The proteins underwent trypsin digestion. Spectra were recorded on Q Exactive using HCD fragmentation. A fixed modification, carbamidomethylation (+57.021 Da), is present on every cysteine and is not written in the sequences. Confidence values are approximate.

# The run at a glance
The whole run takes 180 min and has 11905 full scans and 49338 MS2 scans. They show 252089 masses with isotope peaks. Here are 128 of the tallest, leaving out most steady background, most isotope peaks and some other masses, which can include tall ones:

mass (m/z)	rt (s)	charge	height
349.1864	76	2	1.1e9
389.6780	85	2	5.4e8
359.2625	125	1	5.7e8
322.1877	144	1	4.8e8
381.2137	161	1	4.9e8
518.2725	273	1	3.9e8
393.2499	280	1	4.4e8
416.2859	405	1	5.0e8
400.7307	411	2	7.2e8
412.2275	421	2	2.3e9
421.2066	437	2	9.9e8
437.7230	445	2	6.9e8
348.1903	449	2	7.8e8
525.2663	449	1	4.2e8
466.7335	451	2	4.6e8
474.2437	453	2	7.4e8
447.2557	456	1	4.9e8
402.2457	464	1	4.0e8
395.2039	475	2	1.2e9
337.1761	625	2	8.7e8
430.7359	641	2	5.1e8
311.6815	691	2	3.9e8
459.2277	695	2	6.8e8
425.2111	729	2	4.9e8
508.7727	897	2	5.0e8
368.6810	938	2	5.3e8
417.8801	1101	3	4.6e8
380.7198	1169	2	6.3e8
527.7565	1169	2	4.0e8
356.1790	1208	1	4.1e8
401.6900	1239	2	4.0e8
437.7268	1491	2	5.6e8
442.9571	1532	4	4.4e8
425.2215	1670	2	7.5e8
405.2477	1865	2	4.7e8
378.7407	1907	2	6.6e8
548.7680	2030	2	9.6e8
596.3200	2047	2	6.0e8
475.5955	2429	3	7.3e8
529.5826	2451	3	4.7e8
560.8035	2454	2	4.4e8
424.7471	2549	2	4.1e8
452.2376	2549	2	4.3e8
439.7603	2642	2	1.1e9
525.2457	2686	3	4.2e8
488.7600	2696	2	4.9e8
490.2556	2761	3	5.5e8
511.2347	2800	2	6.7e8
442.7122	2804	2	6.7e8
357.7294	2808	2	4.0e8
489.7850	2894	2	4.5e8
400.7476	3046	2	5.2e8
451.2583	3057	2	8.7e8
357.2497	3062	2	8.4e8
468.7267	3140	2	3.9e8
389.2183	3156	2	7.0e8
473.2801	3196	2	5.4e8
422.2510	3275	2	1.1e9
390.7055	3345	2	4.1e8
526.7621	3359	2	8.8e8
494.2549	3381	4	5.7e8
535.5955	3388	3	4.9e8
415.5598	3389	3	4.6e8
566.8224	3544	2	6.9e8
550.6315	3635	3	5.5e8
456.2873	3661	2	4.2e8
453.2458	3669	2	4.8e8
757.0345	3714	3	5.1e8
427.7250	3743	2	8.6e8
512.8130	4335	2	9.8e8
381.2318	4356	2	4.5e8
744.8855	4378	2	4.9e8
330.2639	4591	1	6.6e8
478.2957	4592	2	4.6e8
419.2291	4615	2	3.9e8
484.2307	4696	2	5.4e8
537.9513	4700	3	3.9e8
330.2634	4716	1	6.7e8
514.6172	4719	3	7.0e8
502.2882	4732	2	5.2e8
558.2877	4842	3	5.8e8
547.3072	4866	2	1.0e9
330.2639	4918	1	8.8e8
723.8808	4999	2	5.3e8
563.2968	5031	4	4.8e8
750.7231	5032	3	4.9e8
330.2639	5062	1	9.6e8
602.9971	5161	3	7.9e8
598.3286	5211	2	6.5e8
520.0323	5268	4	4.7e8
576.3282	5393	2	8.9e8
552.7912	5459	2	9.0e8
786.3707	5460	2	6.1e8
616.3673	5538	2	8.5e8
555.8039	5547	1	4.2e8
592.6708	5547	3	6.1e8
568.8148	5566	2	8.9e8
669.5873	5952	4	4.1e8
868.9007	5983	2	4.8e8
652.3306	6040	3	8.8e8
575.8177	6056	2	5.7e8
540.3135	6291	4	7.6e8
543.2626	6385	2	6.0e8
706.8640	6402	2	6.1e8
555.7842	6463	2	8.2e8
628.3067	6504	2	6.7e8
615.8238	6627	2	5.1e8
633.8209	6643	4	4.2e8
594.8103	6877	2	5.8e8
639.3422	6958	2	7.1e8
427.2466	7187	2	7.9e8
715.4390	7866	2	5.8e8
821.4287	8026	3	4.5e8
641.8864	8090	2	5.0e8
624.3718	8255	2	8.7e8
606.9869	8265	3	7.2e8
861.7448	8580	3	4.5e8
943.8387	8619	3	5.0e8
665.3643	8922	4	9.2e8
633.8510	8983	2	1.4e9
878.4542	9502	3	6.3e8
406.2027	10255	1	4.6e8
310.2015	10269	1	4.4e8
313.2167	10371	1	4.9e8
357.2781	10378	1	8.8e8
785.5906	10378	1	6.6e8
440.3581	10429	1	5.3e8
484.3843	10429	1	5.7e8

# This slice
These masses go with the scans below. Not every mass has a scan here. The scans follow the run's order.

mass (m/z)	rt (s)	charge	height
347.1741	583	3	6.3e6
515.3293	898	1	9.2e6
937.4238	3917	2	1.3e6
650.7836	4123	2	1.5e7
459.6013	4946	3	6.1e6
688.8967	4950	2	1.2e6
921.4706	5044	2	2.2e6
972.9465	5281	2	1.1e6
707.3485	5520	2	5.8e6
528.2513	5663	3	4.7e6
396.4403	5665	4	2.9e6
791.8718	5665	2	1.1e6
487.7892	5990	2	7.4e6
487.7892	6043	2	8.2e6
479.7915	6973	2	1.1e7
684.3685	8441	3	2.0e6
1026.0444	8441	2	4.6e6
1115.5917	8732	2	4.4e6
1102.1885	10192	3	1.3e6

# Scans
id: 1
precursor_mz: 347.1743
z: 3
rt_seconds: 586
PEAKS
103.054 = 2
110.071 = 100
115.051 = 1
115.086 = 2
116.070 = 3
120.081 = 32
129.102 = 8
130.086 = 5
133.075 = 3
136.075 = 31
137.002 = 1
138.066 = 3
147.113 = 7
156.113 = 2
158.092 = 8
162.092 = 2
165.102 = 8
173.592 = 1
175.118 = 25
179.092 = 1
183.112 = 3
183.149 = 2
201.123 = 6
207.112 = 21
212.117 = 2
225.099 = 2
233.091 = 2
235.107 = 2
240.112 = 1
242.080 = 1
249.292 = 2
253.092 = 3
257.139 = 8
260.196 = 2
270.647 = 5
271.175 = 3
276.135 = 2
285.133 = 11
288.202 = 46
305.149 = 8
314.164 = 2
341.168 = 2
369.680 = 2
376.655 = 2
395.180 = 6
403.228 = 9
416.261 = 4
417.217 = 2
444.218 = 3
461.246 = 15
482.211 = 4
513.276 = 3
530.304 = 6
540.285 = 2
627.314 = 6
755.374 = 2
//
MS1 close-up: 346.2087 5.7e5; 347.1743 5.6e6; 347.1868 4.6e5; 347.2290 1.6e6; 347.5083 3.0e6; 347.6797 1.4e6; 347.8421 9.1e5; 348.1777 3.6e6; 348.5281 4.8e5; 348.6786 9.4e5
Interpretation: HFQSHDIR - very strong
Peaks accounted for:
- immonium H, 110.071
- y2, 288.202
- immonium F, 120.081
- y1, 175.118
- b2, 285.133
- y3, 403.228
- a2, 257.139
- y1-NH3, 158.092
- y5, 627.314
- b3-H2O, 395.180
- y4++, 270.647
- b4-H2O, 482.211
- int HD, 253.092
- y2-NH3, 271.175
- y4, 540.285
- int FQ, 276.135
- int SH, 225.099
- b6++, 376.655
- y6-NH3++, 369.680
- y6, 755.374
- precursor-H2O+++, 341.168
- y5++, 314.164

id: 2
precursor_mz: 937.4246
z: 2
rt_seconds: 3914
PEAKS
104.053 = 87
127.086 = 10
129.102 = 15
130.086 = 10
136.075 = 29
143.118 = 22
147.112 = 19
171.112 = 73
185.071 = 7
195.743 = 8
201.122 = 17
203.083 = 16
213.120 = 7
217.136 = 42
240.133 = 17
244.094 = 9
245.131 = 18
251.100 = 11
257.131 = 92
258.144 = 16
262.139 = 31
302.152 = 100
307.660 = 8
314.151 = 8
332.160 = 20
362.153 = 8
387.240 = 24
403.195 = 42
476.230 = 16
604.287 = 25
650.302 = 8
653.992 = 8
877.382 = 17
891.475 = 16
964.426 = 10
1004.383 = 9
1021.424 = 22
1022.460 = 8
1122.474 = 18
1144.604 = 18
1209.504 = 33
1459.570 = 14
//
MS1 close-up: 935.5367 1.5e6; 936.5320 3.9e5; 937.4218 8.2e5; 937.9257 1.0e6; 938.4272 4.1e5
Interpretation: VAMISYSTGSSGEGADVDK - very strong
Peaks accounted for:
- b3, 302.152
- immonium M, 104.053
- b2, 171.112
- int MI-CO, 217.136
- int AMIS, 403.195
- y13, 1209.504
- y2, 262.139
- immonium Y, 136.075
- y6, 604.287
- a2, 143.118
- y11, 1021.424
- int MIS, 332.160
- y1, 147.112
- y12, 1122.474
- int MI, 245.131
- y9, 877.382
- int IS, 201.122
- int AM, 203.083
- y4, 476.230
- y1-H2O, 129.102
- int SY, 251.100
- y10, 964.426
- y1-NH3, 130.086
- int MIS-H2O, 314.151

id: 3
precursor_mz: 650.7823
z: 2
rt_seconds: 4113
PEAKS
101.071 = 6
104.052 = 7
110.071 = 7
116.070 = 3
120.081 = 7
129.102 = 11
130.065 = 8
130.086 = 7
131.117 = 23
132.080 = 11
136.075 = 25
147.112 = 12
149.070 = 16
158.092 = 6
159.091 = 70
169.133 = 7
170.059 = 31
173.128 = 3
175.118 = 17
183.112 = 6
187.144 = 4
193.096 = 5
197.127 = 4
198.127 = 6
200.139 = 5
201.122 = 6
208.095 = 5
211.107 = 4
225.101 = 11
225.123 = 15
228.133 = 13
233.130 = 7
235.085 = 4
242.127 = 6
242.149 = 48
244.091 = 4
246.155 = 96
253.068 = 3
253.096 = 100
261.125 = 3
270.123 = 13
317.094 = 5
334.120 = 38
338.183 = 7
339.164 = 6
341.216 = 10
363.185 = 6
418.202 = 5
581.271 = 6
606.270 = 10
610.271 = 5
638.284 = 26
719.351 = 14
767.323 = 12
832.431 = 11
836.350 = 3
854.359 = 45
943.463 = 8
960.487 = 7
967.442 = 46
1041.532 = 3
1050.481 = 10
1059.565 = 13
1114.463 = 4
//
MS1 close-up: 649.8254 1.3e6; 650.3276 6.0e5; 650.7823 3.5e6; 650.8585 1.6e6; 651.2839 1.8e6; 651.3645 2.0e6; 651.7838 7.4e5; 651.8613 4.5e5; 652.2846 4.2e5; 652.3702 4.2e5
Interpretation: WM[Oxidation]ISEGYGDAR - very strong
Peaks accounted for:
- y2, 246.155
- immonium W, 159.091
- y9, 967.442
- y8, 854.359
- b2, 334.120
- y6, 638.284
- immonium Y, 136.075
- y1, 175.118
- b2-CH4SO, 270.123
- y7, 767.323
- y10-CH4SO, 1050.481
- immonium M, 104.052
- int M[Oxidation]I-CO, 233.130
- y1-NH3, 158.092
- int IS-H2O, 183.112
- int IS, 201.122
- y5, 581.271
- y4, 418.202
- int GDA, 244.091
- int IS-CO, 173.128
- int M[Oxidation]I, 261.125
- y8-H2O, 836.350

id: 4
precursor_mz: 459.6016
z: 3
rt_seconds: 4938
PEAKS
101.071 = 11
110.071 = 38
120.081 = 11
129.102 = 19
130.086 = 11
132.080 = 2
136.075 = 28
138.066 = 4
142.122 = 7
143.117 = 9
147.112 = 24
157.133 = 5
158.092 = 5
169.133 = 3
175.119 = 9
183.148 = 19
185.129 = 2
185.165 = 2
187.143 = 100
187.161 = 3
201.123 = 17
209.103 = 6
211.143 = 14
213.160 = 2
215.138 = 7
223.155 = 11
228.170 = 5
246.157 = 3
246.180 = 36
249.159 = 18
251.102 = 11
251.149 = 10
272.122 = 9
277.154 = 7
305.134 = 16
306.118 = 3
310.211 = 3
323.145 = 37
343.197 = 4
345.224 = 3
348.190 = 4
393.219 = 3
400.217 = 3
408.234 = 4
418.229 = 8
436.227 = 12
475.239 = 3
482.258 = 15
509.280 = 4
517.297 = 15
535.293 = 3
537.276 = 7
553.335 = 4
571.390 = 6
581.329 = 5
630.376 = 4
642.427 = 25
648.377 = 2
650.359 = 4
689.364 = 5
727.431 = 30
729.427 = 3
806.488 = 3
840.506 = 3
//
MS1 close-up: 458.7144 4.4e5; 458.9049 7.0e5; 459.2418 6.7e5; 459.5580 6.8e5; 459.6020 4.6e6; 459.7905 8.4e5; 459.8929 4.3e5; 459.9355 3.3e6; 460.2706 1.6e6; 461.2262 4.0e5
Interpretation: TINAHIPIVGDVK - very strong
Peaks accounted for:
- a2, 187.143
- immonium H, 110.071
- int NAH, 323.145
- y2, 246.180
- y7, 727.431
- y1, 147.112
- y1-H2O, 129.102
- int IP-CO, 183.148
- y5, 517.297
- int PIVGD, 482.258
- int IP, 211.143
- int INAH, 436.227
- y1-NH3, 130.086
- int HI-CO, 223.155
- int HI, 251.149
- int VGD, 272.122
- y4, 418.229
- b2, 215.138
- b5, 537.276
- int AH, 209.103
- y2-H2O, 228.170
- int PIVGDV, 581.329
- y3-H2O, 343.197
- y6, 630.376
- b6, 650.359
- a5, 509.280
- int PIV, 310.211
- b4, 400.217
- int IV-CO, 185.165
- int IV, 213.160

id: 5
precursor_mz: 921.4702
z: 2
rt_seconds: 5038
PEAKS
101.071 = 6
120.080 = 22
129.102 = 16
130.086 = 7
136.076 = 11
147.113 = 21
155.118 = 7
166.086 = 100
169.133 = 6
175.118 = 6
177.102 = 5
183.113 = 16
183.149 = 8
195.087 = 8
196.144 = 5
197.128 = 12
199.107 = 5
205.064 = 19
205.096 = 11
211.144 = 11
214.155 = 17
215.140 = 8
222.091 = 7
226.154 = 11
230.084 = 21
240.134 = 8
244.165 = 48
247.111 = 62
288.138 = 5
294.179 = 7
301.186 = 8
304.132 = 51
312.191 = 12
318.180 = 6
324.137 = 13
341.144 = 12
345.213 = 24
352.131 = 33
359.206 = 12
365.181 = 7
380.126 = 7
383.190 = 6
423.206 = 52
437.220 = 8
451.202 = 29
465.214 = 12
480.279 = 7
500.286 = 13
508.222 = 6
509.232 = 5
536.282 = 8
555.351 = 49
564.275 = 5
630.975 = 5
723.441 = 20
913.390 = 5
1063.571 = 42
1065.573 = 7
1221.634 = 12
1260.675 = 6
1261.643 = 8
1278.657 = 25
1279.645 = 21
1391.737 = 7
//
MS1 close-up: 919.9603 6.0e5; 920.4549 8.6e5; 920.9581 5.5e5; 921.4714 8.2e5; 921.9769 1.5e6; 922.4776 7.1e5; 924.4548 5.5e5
Interpretation: VM[Oxidation]GFIGGTPENPAPITPK - very strong
Peaks accounted for:
- b2, 247.111
- a4, 423.206
- b3, 304.132
- y5, 555.351
- y2, 244.165
- y10, 1063.571
- int M[Oxidation]GF, 352.131
- b4, 451.202
- y13, 1278.657
- y3, 345.213
- immonium F, 120.080
- y1, 147.113
- y7, 723.441
- int M[Oxidation]G, 205.064
- y1-H2O, 129.102
- b2-CH4SO, 183.113
- b5-CH4SO, 500.286
- int M[Oxidation]GFI, 465.214
- int PEN, 341.144
- y12, 1221.634
- int PIT, 312.191
- int IT-H2O, 197.128
- y2-H2O, 226.154
- int PI, 211.144
- int GF, 205.096
- b3-CH4SO, 240.134
- int PI-CO, 183.149
- int IT, 215.140
- y13-NH3, 1261.643
- int PIT-H2O, 294.179
- y1-NH3, 130.086
- y14, 1391.737
- int PAPIT, 480.279
- int GFI, 318.180
- y13-H2O, 1260.675
- int GF-CO, 177.102
- int TP, 199.107
- b5, 564.275
- int PENPA, 509.232

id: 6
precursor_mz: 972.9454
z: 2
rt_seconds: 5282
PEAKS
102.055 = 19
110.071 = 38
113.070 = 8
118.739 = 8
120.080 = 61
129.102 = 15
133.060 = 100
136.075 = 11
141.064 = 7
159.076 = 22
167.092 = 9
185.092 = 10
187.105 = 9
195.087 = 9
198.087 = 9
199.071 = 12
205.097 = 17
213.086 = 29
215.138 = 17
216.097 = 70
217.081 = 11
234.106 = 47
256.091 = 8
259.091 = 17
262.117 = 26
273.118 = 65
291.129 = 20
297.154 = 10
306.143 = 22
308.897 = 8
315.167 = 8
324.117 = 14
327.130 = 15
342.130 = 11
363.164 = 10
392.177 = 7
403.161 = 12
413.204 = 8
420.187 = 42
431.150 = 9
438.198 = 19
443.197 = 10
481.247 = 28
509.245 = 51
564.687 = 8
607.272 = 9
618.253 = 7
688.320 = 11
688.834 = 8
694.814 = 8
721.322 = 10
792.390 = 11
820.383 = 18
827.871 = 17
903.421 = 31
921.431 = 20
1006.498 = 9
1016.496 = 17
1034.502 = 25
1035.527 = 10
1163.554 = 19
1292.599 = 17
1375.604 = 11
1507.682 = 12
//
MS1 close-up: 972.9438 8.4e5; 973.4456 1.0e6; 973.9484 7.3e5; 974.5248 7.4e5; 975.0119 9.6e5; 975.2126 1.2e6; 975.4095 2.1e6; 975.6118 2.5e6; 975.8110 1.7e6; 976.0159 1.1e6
Interpretation: unassigned

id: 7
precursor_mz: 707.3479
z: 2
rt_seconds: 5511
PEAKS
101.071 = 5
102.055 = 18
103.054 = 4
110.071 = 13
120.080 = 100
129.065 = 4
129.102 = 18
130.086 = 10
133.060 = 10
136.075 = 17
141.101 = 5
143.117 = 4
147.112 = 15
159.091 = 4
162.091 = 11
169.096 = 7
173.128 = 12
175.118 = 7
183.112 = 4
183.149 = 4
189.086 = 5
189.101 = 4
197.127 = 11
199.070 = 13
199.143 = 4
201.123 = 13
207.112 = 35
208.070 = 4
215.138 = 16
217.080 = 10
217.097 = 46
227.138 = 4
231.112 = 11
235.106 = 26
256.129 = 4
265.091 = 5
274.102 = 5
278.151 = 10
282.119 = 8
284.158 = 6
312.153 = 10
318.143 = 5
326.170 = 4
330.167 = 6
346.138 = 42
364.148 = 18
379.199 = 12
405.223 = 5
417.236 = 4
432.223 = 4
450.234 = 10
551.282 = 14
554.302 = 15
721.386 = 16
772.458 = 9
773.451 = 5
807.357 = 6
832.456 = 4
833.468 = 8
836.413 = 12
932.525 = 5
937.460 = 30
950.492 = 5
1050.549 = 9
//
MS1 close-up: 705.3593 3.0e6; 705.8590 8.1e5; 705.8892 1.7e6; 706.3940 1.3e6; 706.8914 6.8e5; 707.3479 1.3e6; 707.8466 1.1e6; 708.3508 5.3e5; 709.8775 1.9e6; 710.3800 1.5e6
Interpretation: FSEITDGLTATMK - very strong
Peaks accounted for:
- immonium F, 120.080
- b2-H2O, 217.097
- b3-H2O, 346.138
- a2, 207.112
- y9, 937.460
- b2, 235.106
- b3, 364.148
- immonium E, 102.055
- y1-H2O, 129.102
- y7, 721.386
- int IT, 215.138
- y1, 147.112
- y5, 551.282
- int SE-H2O, 199.070
- y8, 836.413
- y3, 379.199
- int IT-H2O, 197.127
- y2, 278.151
- y1-NH3, 130.086
- y4, 450.234
- int SE, 217.080
- y10, 1050.549
- int TDG, 274.102
- int SE-CO, 189.086
- y4-H2O, 432.223

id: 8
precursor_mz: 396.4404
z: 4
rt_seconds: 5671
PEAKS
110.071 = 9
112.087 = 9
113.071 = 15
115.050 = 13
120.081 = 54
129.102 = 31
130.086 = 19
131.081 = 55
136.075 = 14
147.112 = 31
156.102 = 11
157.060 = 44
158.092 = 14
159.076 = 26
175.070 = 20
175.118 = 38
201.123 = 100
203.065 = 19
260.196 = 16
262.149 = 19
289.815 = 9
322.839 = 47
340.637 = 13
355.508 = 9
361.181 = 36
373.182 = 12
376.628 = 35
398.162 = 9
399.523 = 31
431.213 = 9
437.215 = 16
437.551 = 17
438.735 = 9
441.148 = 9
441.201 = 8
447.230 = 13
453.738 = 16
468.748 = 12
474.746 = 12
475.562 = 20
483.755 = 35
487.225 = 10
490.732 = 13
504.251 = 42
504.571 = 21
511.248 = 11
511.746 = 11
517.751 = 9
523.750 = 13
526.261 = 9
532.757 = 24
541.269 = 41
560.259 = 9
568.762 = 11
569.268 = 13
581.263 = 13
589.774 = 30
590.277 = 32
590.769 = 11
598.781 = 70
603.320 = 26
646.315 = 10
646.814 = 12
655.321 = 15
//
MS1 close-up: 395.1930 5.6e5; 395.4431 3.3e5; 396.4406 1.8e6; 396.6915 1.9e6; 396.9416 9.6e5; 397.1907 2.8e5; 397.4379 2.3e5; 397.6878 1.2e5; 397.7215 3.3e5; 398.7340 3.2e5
Interpretation: ASDIDDVILVGGQSR and a calcium ion in place of two protons (+37.947 Da), position not fixed by the fragments - strong
Peaks accounted for:
- y11++, 598.781
- a2, 131.081
- y5, 504.251
- y10++, 541.269
- y1, 175.118
- y11-H2O++ isotope, 590.277
- y11-H2O++, 589.774
- b2, 159.076
- y6, 603.320
- y10-NH3++, 532.757
- y2, 262.149
- y12++, 655.321
- y1-NH3, 158.092
- y4, 447.230
- y3-NH3, 373.182
- y12-NH3++, 646.814
- y5-NH3, 487.225
- y12-H2O++, 646.315
- immonium R-NH3, 112.087

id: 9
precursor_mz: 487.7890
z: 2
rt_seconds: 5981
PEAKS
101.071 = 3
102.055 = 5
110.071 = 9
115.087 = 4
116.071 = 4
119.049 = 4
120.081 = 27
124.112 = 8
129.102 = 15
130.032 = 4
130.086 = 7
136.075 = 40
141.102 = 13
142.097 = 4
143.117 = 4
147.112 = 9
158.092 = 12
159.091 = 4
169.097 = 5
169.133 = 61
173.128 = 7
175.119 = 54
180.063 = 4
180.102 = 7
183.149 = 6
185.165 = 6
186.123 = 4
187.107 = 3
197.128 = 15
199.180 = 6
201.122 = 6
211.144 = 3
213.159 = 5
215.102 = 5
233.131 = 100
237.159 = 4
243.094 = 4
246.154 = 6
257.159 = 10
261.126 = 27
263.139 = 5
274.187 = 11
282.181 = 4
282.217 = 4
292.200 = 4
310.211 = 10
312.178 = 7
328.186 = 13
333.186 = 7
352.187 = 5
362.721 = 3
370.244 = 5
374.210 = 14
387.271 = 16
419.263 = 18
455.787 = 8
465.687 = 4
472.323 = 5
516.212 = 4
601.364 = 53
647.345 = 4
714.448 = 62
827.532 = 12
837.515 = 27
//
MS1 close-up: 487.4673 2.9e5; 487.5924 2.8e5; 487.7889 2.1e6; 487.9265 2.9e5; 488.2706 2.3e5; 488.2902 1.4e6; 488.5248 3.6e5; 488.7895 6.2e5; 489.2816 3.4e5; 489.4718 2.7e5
Interpretation: M[Oxidation]LLDVLVR - very strong
Peaks accounted for:
- a2, 233.131
- y6, 714.448
- y1, 175.119
- y5, 601.364
- b2, 261.126
- y3, 387.271
- b2-CH4SO, 197.128
- b3, 374.210
- int LDV, 328.186
- y1-NH3, 158.092
- y7, 827.532
- y2, 274.187
- y2-NH3, 257.159
- b3-CH4SO, 310.211
- precursor-CH4SO++, 455.787
- int VL-CO, 185.165
- int DV, 215.102
- y3-NH3, 370.244
- int VL, 213.159
- int DV-CO, 187.107

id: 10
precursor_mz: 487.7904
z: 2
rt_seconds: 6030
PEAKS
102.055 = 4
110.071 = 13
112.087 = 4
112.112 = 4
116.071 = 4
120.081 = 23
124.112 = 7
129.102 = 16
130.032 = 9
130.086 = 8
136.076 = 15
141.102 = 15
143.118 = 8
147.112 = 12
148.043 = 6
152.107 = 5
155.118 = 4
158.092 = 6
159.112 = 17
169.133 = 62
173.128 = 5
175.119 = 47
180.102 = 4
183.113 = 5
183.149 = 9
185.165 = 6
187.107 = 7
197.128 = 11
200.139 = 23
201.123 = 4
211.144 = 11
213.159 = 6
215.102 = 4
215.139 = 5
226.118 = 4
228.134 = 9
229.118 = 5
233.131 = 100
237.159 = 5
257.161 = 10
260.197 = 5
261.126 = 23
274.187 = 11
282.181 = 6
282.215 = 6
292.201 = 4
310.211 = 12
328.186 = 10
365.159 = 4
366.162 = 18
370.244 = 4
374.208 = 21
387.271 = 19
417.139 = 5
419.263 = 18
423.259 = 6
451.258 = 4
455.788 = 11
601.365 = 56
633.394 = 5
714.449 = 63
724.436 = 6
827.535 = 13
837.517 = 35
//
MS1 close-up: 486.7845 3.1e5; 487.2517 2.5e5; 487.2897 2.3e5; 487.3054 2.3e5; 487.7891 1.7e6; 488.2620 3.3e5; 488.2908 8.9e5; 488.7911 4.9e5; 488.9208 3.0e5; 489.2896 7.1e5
Same precursor as scan 9. Shared peaks include that scan's b2, b3, y1, y2, y3, y5, y6 and y7.
Interpretation: M[Oxidation]LLDVLVR - very strong
Peaks accounted for:
- a2, 233.131
- y6, 714.449
- y5, 601.365
- y1, 175.119
- b2, 261.126
- b3, 374.208
- y3, 387.271
- y7, 827.535
- b3-CH4SO, 310.211
- y2, 274.187
- b2-CH4SO, 197.128
- precursor-CH4SO++, 455.788
- int LDV, 328.186
- y2-NH3, 257.161
- int DV-CO, 187.107
- int VL-CO, 185.165
- int VL, 213.159
- y1-NH3, 158.092
- int LD, 229.118
- y3-NH3, 370.244
- int LD-CO, 201.123
- immonium R-NH3, 112.087
- int DV, 215.102

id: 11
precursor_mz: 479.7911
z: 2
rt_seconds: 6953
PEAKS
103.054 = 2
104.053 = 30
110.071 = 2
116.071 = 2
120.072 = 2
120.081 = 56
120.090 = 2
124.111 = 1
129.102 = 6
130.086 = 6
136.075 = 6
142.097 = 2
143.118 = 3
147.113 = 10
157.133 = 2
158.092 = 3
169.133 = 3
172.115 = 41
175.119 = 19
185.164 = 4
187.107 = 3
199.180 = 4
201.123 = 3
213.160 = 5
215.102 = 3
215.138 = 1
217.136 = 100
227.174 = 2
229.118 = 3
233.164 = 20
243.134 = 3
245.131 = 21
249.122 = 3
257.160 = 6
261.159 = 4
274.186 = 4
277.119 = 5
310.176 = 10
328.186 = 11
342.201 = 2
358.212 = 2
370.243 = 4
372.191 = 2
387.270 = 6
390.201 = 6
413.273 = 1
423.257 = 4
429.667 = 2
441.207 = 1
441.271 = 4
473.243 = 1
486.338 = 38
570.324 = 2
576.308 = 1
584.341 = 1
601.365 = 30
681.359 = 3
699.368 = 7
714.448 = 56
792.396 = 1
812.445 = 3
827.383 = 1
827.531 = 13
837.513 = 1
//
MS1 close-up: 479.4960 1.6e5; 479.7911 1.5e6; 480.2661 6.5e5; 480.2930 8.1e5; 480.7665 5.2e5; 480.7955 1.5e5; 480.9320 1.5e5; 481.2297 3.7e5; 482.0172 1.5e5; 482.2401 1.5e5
Relative to scan 9, the neutral mass is about 16.00 Da lighter. Recurring here: that scan's y1, y2, y3, y5, y6 and y7. Shifted by that mass: that scan's b2 to 245.131, b3 to 358.212.
Interpretation: MLLDVLVR - very strong
Peaks accounted for:
- a2, 217.136
- y6, 714.448
- y4, 486.338
- y5, 601.365
- immonium M, 104.053
- b2, 245.131
- y1, 175.119
- y7, 827.531
- int LDV, 328.186
- y3, 387.270
- y2-NH3, 257.160
- int VL, 213.160
- int VL-CO, 185.164
- int LL-CO, 199.180
- y2, 274.186
- int LLDV, 441.271
- y3-NH3, 370.243
- int LD-CO, 201.123
- y1-NH3, 158.092
- int DV, 215.102
- int LD, 229.118
- int DV-CO, 187.107
- int LLD, 342.201
- b3, 358.212
- int LL, 227.174
- y5-NH3, 584.341
- b4, 473.243

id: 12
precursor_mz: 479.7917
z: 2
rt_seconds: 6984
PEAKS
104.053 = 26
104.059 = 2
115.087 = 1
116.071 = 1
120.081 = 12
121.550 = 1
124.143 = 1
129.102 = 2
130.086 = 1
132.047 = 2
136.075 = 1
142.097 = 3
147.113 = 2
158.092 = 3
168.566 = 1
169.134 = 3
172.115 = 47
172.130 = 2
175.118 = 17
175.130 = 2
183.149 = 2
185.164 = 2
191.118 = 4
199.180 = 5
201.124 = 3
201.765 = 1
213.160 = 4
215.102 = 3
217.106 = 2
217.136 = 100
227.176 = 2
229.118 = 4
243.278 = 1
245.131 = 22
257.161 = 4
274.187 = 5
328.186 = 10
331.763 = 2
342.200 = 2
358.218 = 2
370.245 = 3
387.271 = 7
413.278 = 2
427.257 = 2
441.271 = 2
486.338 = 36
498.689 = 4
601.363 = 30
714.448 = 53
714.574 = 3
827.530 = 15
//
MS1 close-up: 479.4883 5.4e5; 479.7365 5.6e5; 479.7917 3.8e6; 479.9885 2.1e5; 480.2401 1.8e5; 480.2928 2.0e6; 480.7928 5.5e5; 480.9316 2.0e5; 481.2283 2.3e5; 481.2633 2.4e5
The same precursor as scan 11. The peaks in common include scan 11's b3, y1, y2, y3, y4, y5, y6 and y7.
Interpretation: MLLDVLVR - very strong
Peaks accounted for:
- a2, 217.136
- y6, 714.448
- y4, 486.338
- y5, 601.363
- immonium M, 104.053
- b2, 245.131
- y1, 175.118
- y7, 827.530
- int LDV, 328.186
- y3, 387.271
- y2, 274.187
- int LL-CO, 199.180
- y2-NH3, 257.161
- int VL, 213.160
- int LD, 229.118
- y3-NH3, 370.245
- int DV, 215.102
- y1-NH3, 158.092
- int LD-CO, 201.124
- int LLDV, 441.271
- int VL-CO, 185.164
- int LL, 227.176
- int DVLV, 427.257
- int LLD, 342.200
- b3, 358.218

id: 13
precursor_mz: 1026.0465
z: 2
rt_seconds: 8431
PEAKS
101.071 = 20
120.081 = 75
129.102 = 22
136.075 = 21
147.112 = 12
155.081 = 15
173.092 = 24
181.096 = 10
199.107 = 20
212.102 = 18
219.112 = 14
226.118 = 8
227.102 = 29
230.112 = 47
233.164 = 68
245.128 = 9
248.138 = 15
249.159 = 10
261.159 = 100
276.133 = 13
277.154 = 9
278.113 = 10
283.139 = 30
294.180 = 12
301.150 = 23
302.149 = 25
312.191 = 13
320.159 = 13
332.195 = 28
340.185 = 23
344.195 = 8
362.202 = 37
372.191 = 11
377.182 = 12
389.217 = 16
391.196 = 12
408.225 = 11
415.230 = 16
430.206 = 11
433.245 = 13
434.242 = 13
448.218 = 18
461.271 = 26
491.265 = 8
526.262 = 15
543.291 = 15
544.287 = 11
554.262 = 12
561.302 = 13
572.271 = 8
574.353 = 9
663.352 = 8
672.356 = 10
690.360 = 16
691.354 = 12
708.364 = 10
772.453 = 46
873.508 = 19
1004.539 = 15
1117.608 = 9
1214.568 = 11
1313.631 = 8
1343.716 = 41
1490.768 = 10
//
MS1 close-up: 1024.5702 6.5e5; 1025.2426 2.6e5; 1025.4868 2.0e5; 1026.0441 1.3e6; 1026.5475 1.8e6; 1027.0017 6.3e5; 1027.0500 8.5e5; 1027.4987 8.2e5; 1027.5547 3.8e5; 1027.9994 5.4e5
Interpretation: LFATQFPELMTPTIVTNK - very strong
Peaks accounted for:
- b2, 261.159
- immonium F, 120.081
- a2, 233.164
- int TQ, 230.112
- y7, 772.453
- y12, 1343.716
- y3, 362.202
- int ATQ-H2O, 283.139
- int PE, 227.102
- b3, 332.195
- y4, 461.271
- int FAT-H2O, 302.149
- int AT, 173.092
- int ATQ, 301.150
- int PEL, 340.185
- y1-H2O, 129.102
- immonium Q, 101.071
- int TP, 199.107
- y8, 873.508
- int FATQ, 448.218
- int TQ-H2O, 212.102
- b6-H2O, 690.360
- b4-H2O, 415.230
- b5-H2O, 543.291
- y9, 1004.539
- int AT-H2O, 155.081
- int QF-CO, 248.138
- int FA, 219.112
- int QF, 276.133
- int PTI, 312.191
- b5, 561.302
- b4, 433.245
- int FAT, 320.159
- y1, 147.112
- int TQF, 377.182
- int PTI-H2O, 294.180
- b6, 708.364
- y13, 1490.768
- y12++, 672.356
- int TP-H2O, 181.096
- int FP, 245.128
- y5, 574.353
- y10, 1117.608
- y3-H2O, 344.195
- y12-H2O++, 663.352
- int PELMT, 572.271

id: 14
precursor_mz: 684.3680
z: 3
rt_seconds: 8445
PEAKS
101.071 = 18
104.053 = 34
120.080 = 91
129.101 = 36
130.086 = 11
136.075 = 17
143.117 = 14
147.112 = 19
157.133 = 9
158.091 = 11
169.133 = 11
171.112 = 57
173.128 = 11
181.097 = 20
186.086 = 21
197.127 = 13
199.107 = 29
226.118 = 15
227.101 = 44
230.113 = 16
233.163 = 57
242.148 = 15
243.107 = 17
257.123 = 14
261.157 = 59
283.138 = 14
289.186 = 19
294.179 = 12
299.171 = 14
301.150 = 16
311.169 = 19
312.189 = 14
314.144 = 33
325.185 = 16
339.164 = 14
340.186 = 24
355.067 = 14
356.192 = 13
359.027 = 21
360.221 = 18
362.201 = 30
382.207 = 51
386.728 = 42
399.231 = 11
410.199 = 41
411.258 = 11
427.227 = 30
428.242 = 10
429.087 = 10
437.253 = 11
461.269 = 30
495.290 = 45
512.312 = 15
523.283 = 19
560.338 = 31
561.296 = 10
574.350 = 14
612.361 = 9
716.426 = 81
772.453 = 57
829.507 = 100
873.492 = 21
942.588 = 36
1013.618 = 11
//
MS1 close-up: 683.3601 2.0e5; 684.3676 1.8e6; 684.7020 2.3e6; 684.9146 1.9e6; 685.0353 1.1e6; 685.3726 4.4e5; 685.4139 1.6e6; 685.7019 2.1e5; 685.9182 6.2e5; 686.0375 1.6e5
The same neutral mass as scan 13, at another charge and at about the same time. The peaks in common include scan 13's b2, b5, y1, y3, y4, y5, y7 and y8.
Interpretation: LFATQFPELMTPTIVTNK - strong
Peaks accounted for:
- immonium F, 120.080
- b2, 261.157
- a2, 233.163
- y7, 772.453
- y7++, 386.728
- y1-H2O, 129.101
- immonium M, 104.053
- y3, 362.201
- y4, 461.269
- int PEL, 340.186
- y8, 873.492
- y1, 147.112
- immonium Q, 101.071
- int ATQ, 301.150
- int ATQ-H2O, 283.138
- int PTI, 312.189
- y5, 574.350
- int PTI-H2O, 294.179
- y8++, 437.253
- int PTIV, 411.258
- y1-NH3, 130.086
- b5, 561.296
- y8-H2O++, 428.242
Probably mixed in: LGANAILGVSLAAAK, 2+, precursor 684.92. Ions: b2 171.112, b3 242.148, y3 289.186, b4 356.192, y4 360.221, b5 427.227, y6 560.338, y8 716.426, y9 829.507, y10 942.588

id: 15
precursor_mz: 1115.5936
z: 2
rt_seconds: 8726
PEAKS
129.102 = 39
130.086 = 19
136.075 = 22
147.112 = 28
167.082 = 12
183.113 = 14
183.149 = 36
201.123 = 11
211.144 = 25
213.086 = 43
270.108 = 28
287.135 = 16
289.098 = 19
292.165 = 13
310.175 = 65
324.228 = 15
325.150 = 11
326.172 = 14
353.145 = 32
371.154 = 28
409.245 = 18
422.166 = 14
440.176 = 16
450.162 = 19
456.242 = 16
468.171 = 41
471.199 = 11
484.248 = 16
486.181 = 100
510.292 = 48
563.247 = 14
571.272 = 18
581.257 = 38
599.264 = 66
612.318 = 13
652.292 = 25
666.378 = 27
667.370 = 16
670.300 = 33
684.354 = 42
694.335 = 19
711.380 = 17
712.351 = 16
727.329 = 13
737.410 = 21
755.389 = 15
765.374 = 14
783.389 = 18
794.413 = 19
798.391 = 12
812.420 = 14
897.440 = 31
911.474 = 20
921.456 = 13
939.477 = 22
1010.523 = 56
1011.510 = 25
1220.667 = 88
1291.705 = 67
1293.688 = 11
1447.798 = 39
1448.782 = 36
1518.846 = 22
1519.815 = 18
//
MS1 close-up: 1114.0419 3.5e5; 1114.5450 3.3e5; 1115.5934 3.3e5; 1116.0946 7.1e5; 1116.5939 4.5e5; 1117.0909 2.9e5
Interpretation: unknown

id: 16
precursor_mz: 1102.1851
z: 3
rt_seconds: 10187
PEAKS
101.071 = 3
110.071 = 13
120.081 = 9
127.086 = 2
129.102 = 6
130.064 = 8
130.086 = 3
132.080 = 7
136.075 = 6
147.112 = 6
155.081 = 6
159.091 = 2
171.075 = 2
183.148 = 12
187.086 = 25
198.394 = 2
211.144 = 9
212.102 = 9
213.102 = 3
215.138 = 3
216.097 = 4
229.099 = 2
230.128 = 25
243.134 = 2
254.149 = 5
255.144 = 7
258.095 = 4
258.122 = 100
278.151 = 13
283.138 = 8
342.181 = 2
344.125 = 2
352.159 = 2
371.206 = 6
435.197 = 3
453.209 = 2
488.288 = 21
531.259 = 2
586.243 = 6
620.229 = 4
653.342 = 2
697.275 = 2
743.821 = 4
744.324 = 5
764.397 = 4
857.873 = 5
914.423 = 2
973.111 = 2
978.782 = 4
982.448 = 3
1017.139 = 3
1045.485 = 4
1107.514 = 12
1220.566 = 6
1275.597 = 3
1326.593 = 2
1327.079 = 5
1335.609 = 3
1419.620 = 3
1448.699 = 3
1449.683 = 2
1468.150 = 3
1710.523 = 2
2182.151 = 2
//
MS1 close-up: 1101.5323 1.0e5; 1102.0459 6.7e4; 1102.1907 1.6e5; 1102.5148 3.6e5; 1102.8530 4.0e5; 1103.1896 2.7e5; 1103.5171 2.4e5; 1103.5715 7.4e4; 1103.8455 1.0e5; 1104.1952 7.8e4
Interpretation: AWLPGGASTDFLTASDEHLDLPMDFEPIMK - strong
Peaks accounted for:
- b2, 258.122
- a2, 230.128
- y4, 488.288
- immonium H, 110.071
- y2, 278.151
- y9, 1107.514
- int LP-CO, 183.148
- int PGG, 212.102
- immonium F, 120.081
- int LP, 211.144
- int PGGA, 283.138
- b3, 371.206
- int PG, 155.081
- y1, 147.112
- y1-H2O, 129.102
- int GAS, 216.097
- y27+++, 978.782
- y6, 764.397
- y12, 1448.699
- y1-NH3, 130.086
- int LT, 215.138
- int PM, 229.099
- int LPM, 342.181
- immonium W, 159.091
- int PMD, 344.125
- b7, 653.342
- int PG-CO, 127.086

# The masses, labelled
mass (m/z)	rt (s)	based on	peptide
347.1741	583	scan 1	HFQSHDIR
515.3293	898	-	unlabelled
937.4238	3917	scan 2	VAMISYSTGSSGEGADVDK
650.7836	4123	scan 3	WM[Oxidation]ISEGYGDAR
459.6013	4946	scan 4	TINAHIPIVGDVK
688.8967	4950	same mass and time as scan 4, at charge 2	TINAHIPIVGDVK
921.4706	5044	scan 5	VM[Oxidation]GFIGGTPENPAPITPK
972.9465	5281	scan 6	unlabelled
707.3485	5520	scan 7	FSEITDGLTATMK
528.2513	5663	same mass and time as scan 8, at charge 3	ASDIDDVILVGGQSR plus a calcium ion in place of two protons (+37.947 Da), site not determined
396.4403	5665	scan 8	ASDIDDVILVGGQSR and a calcium ion in place of two protons (+37.947 Da), position not fixed by the fragments
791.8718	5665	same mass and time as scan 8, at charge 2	ASDIDDVILVGGQSR and a calcium ion in place of two protons (+37.947 Da), position not fixed by the fragments
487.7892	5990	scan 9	M[Oxidation]LLDVLVR
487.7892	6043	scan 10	M[Oxidation]LLDVLVR
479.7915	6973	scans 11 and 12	MLLDVLVR
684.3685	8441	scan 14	LFATQFPELMTPTIVTNK
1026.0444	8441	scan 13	LFATQFPELMTPTIVTNK
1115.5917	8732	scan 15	unlabelled
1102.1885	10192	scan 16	AWLPGGASTDFLTASDEHLDLPMDFEPIMK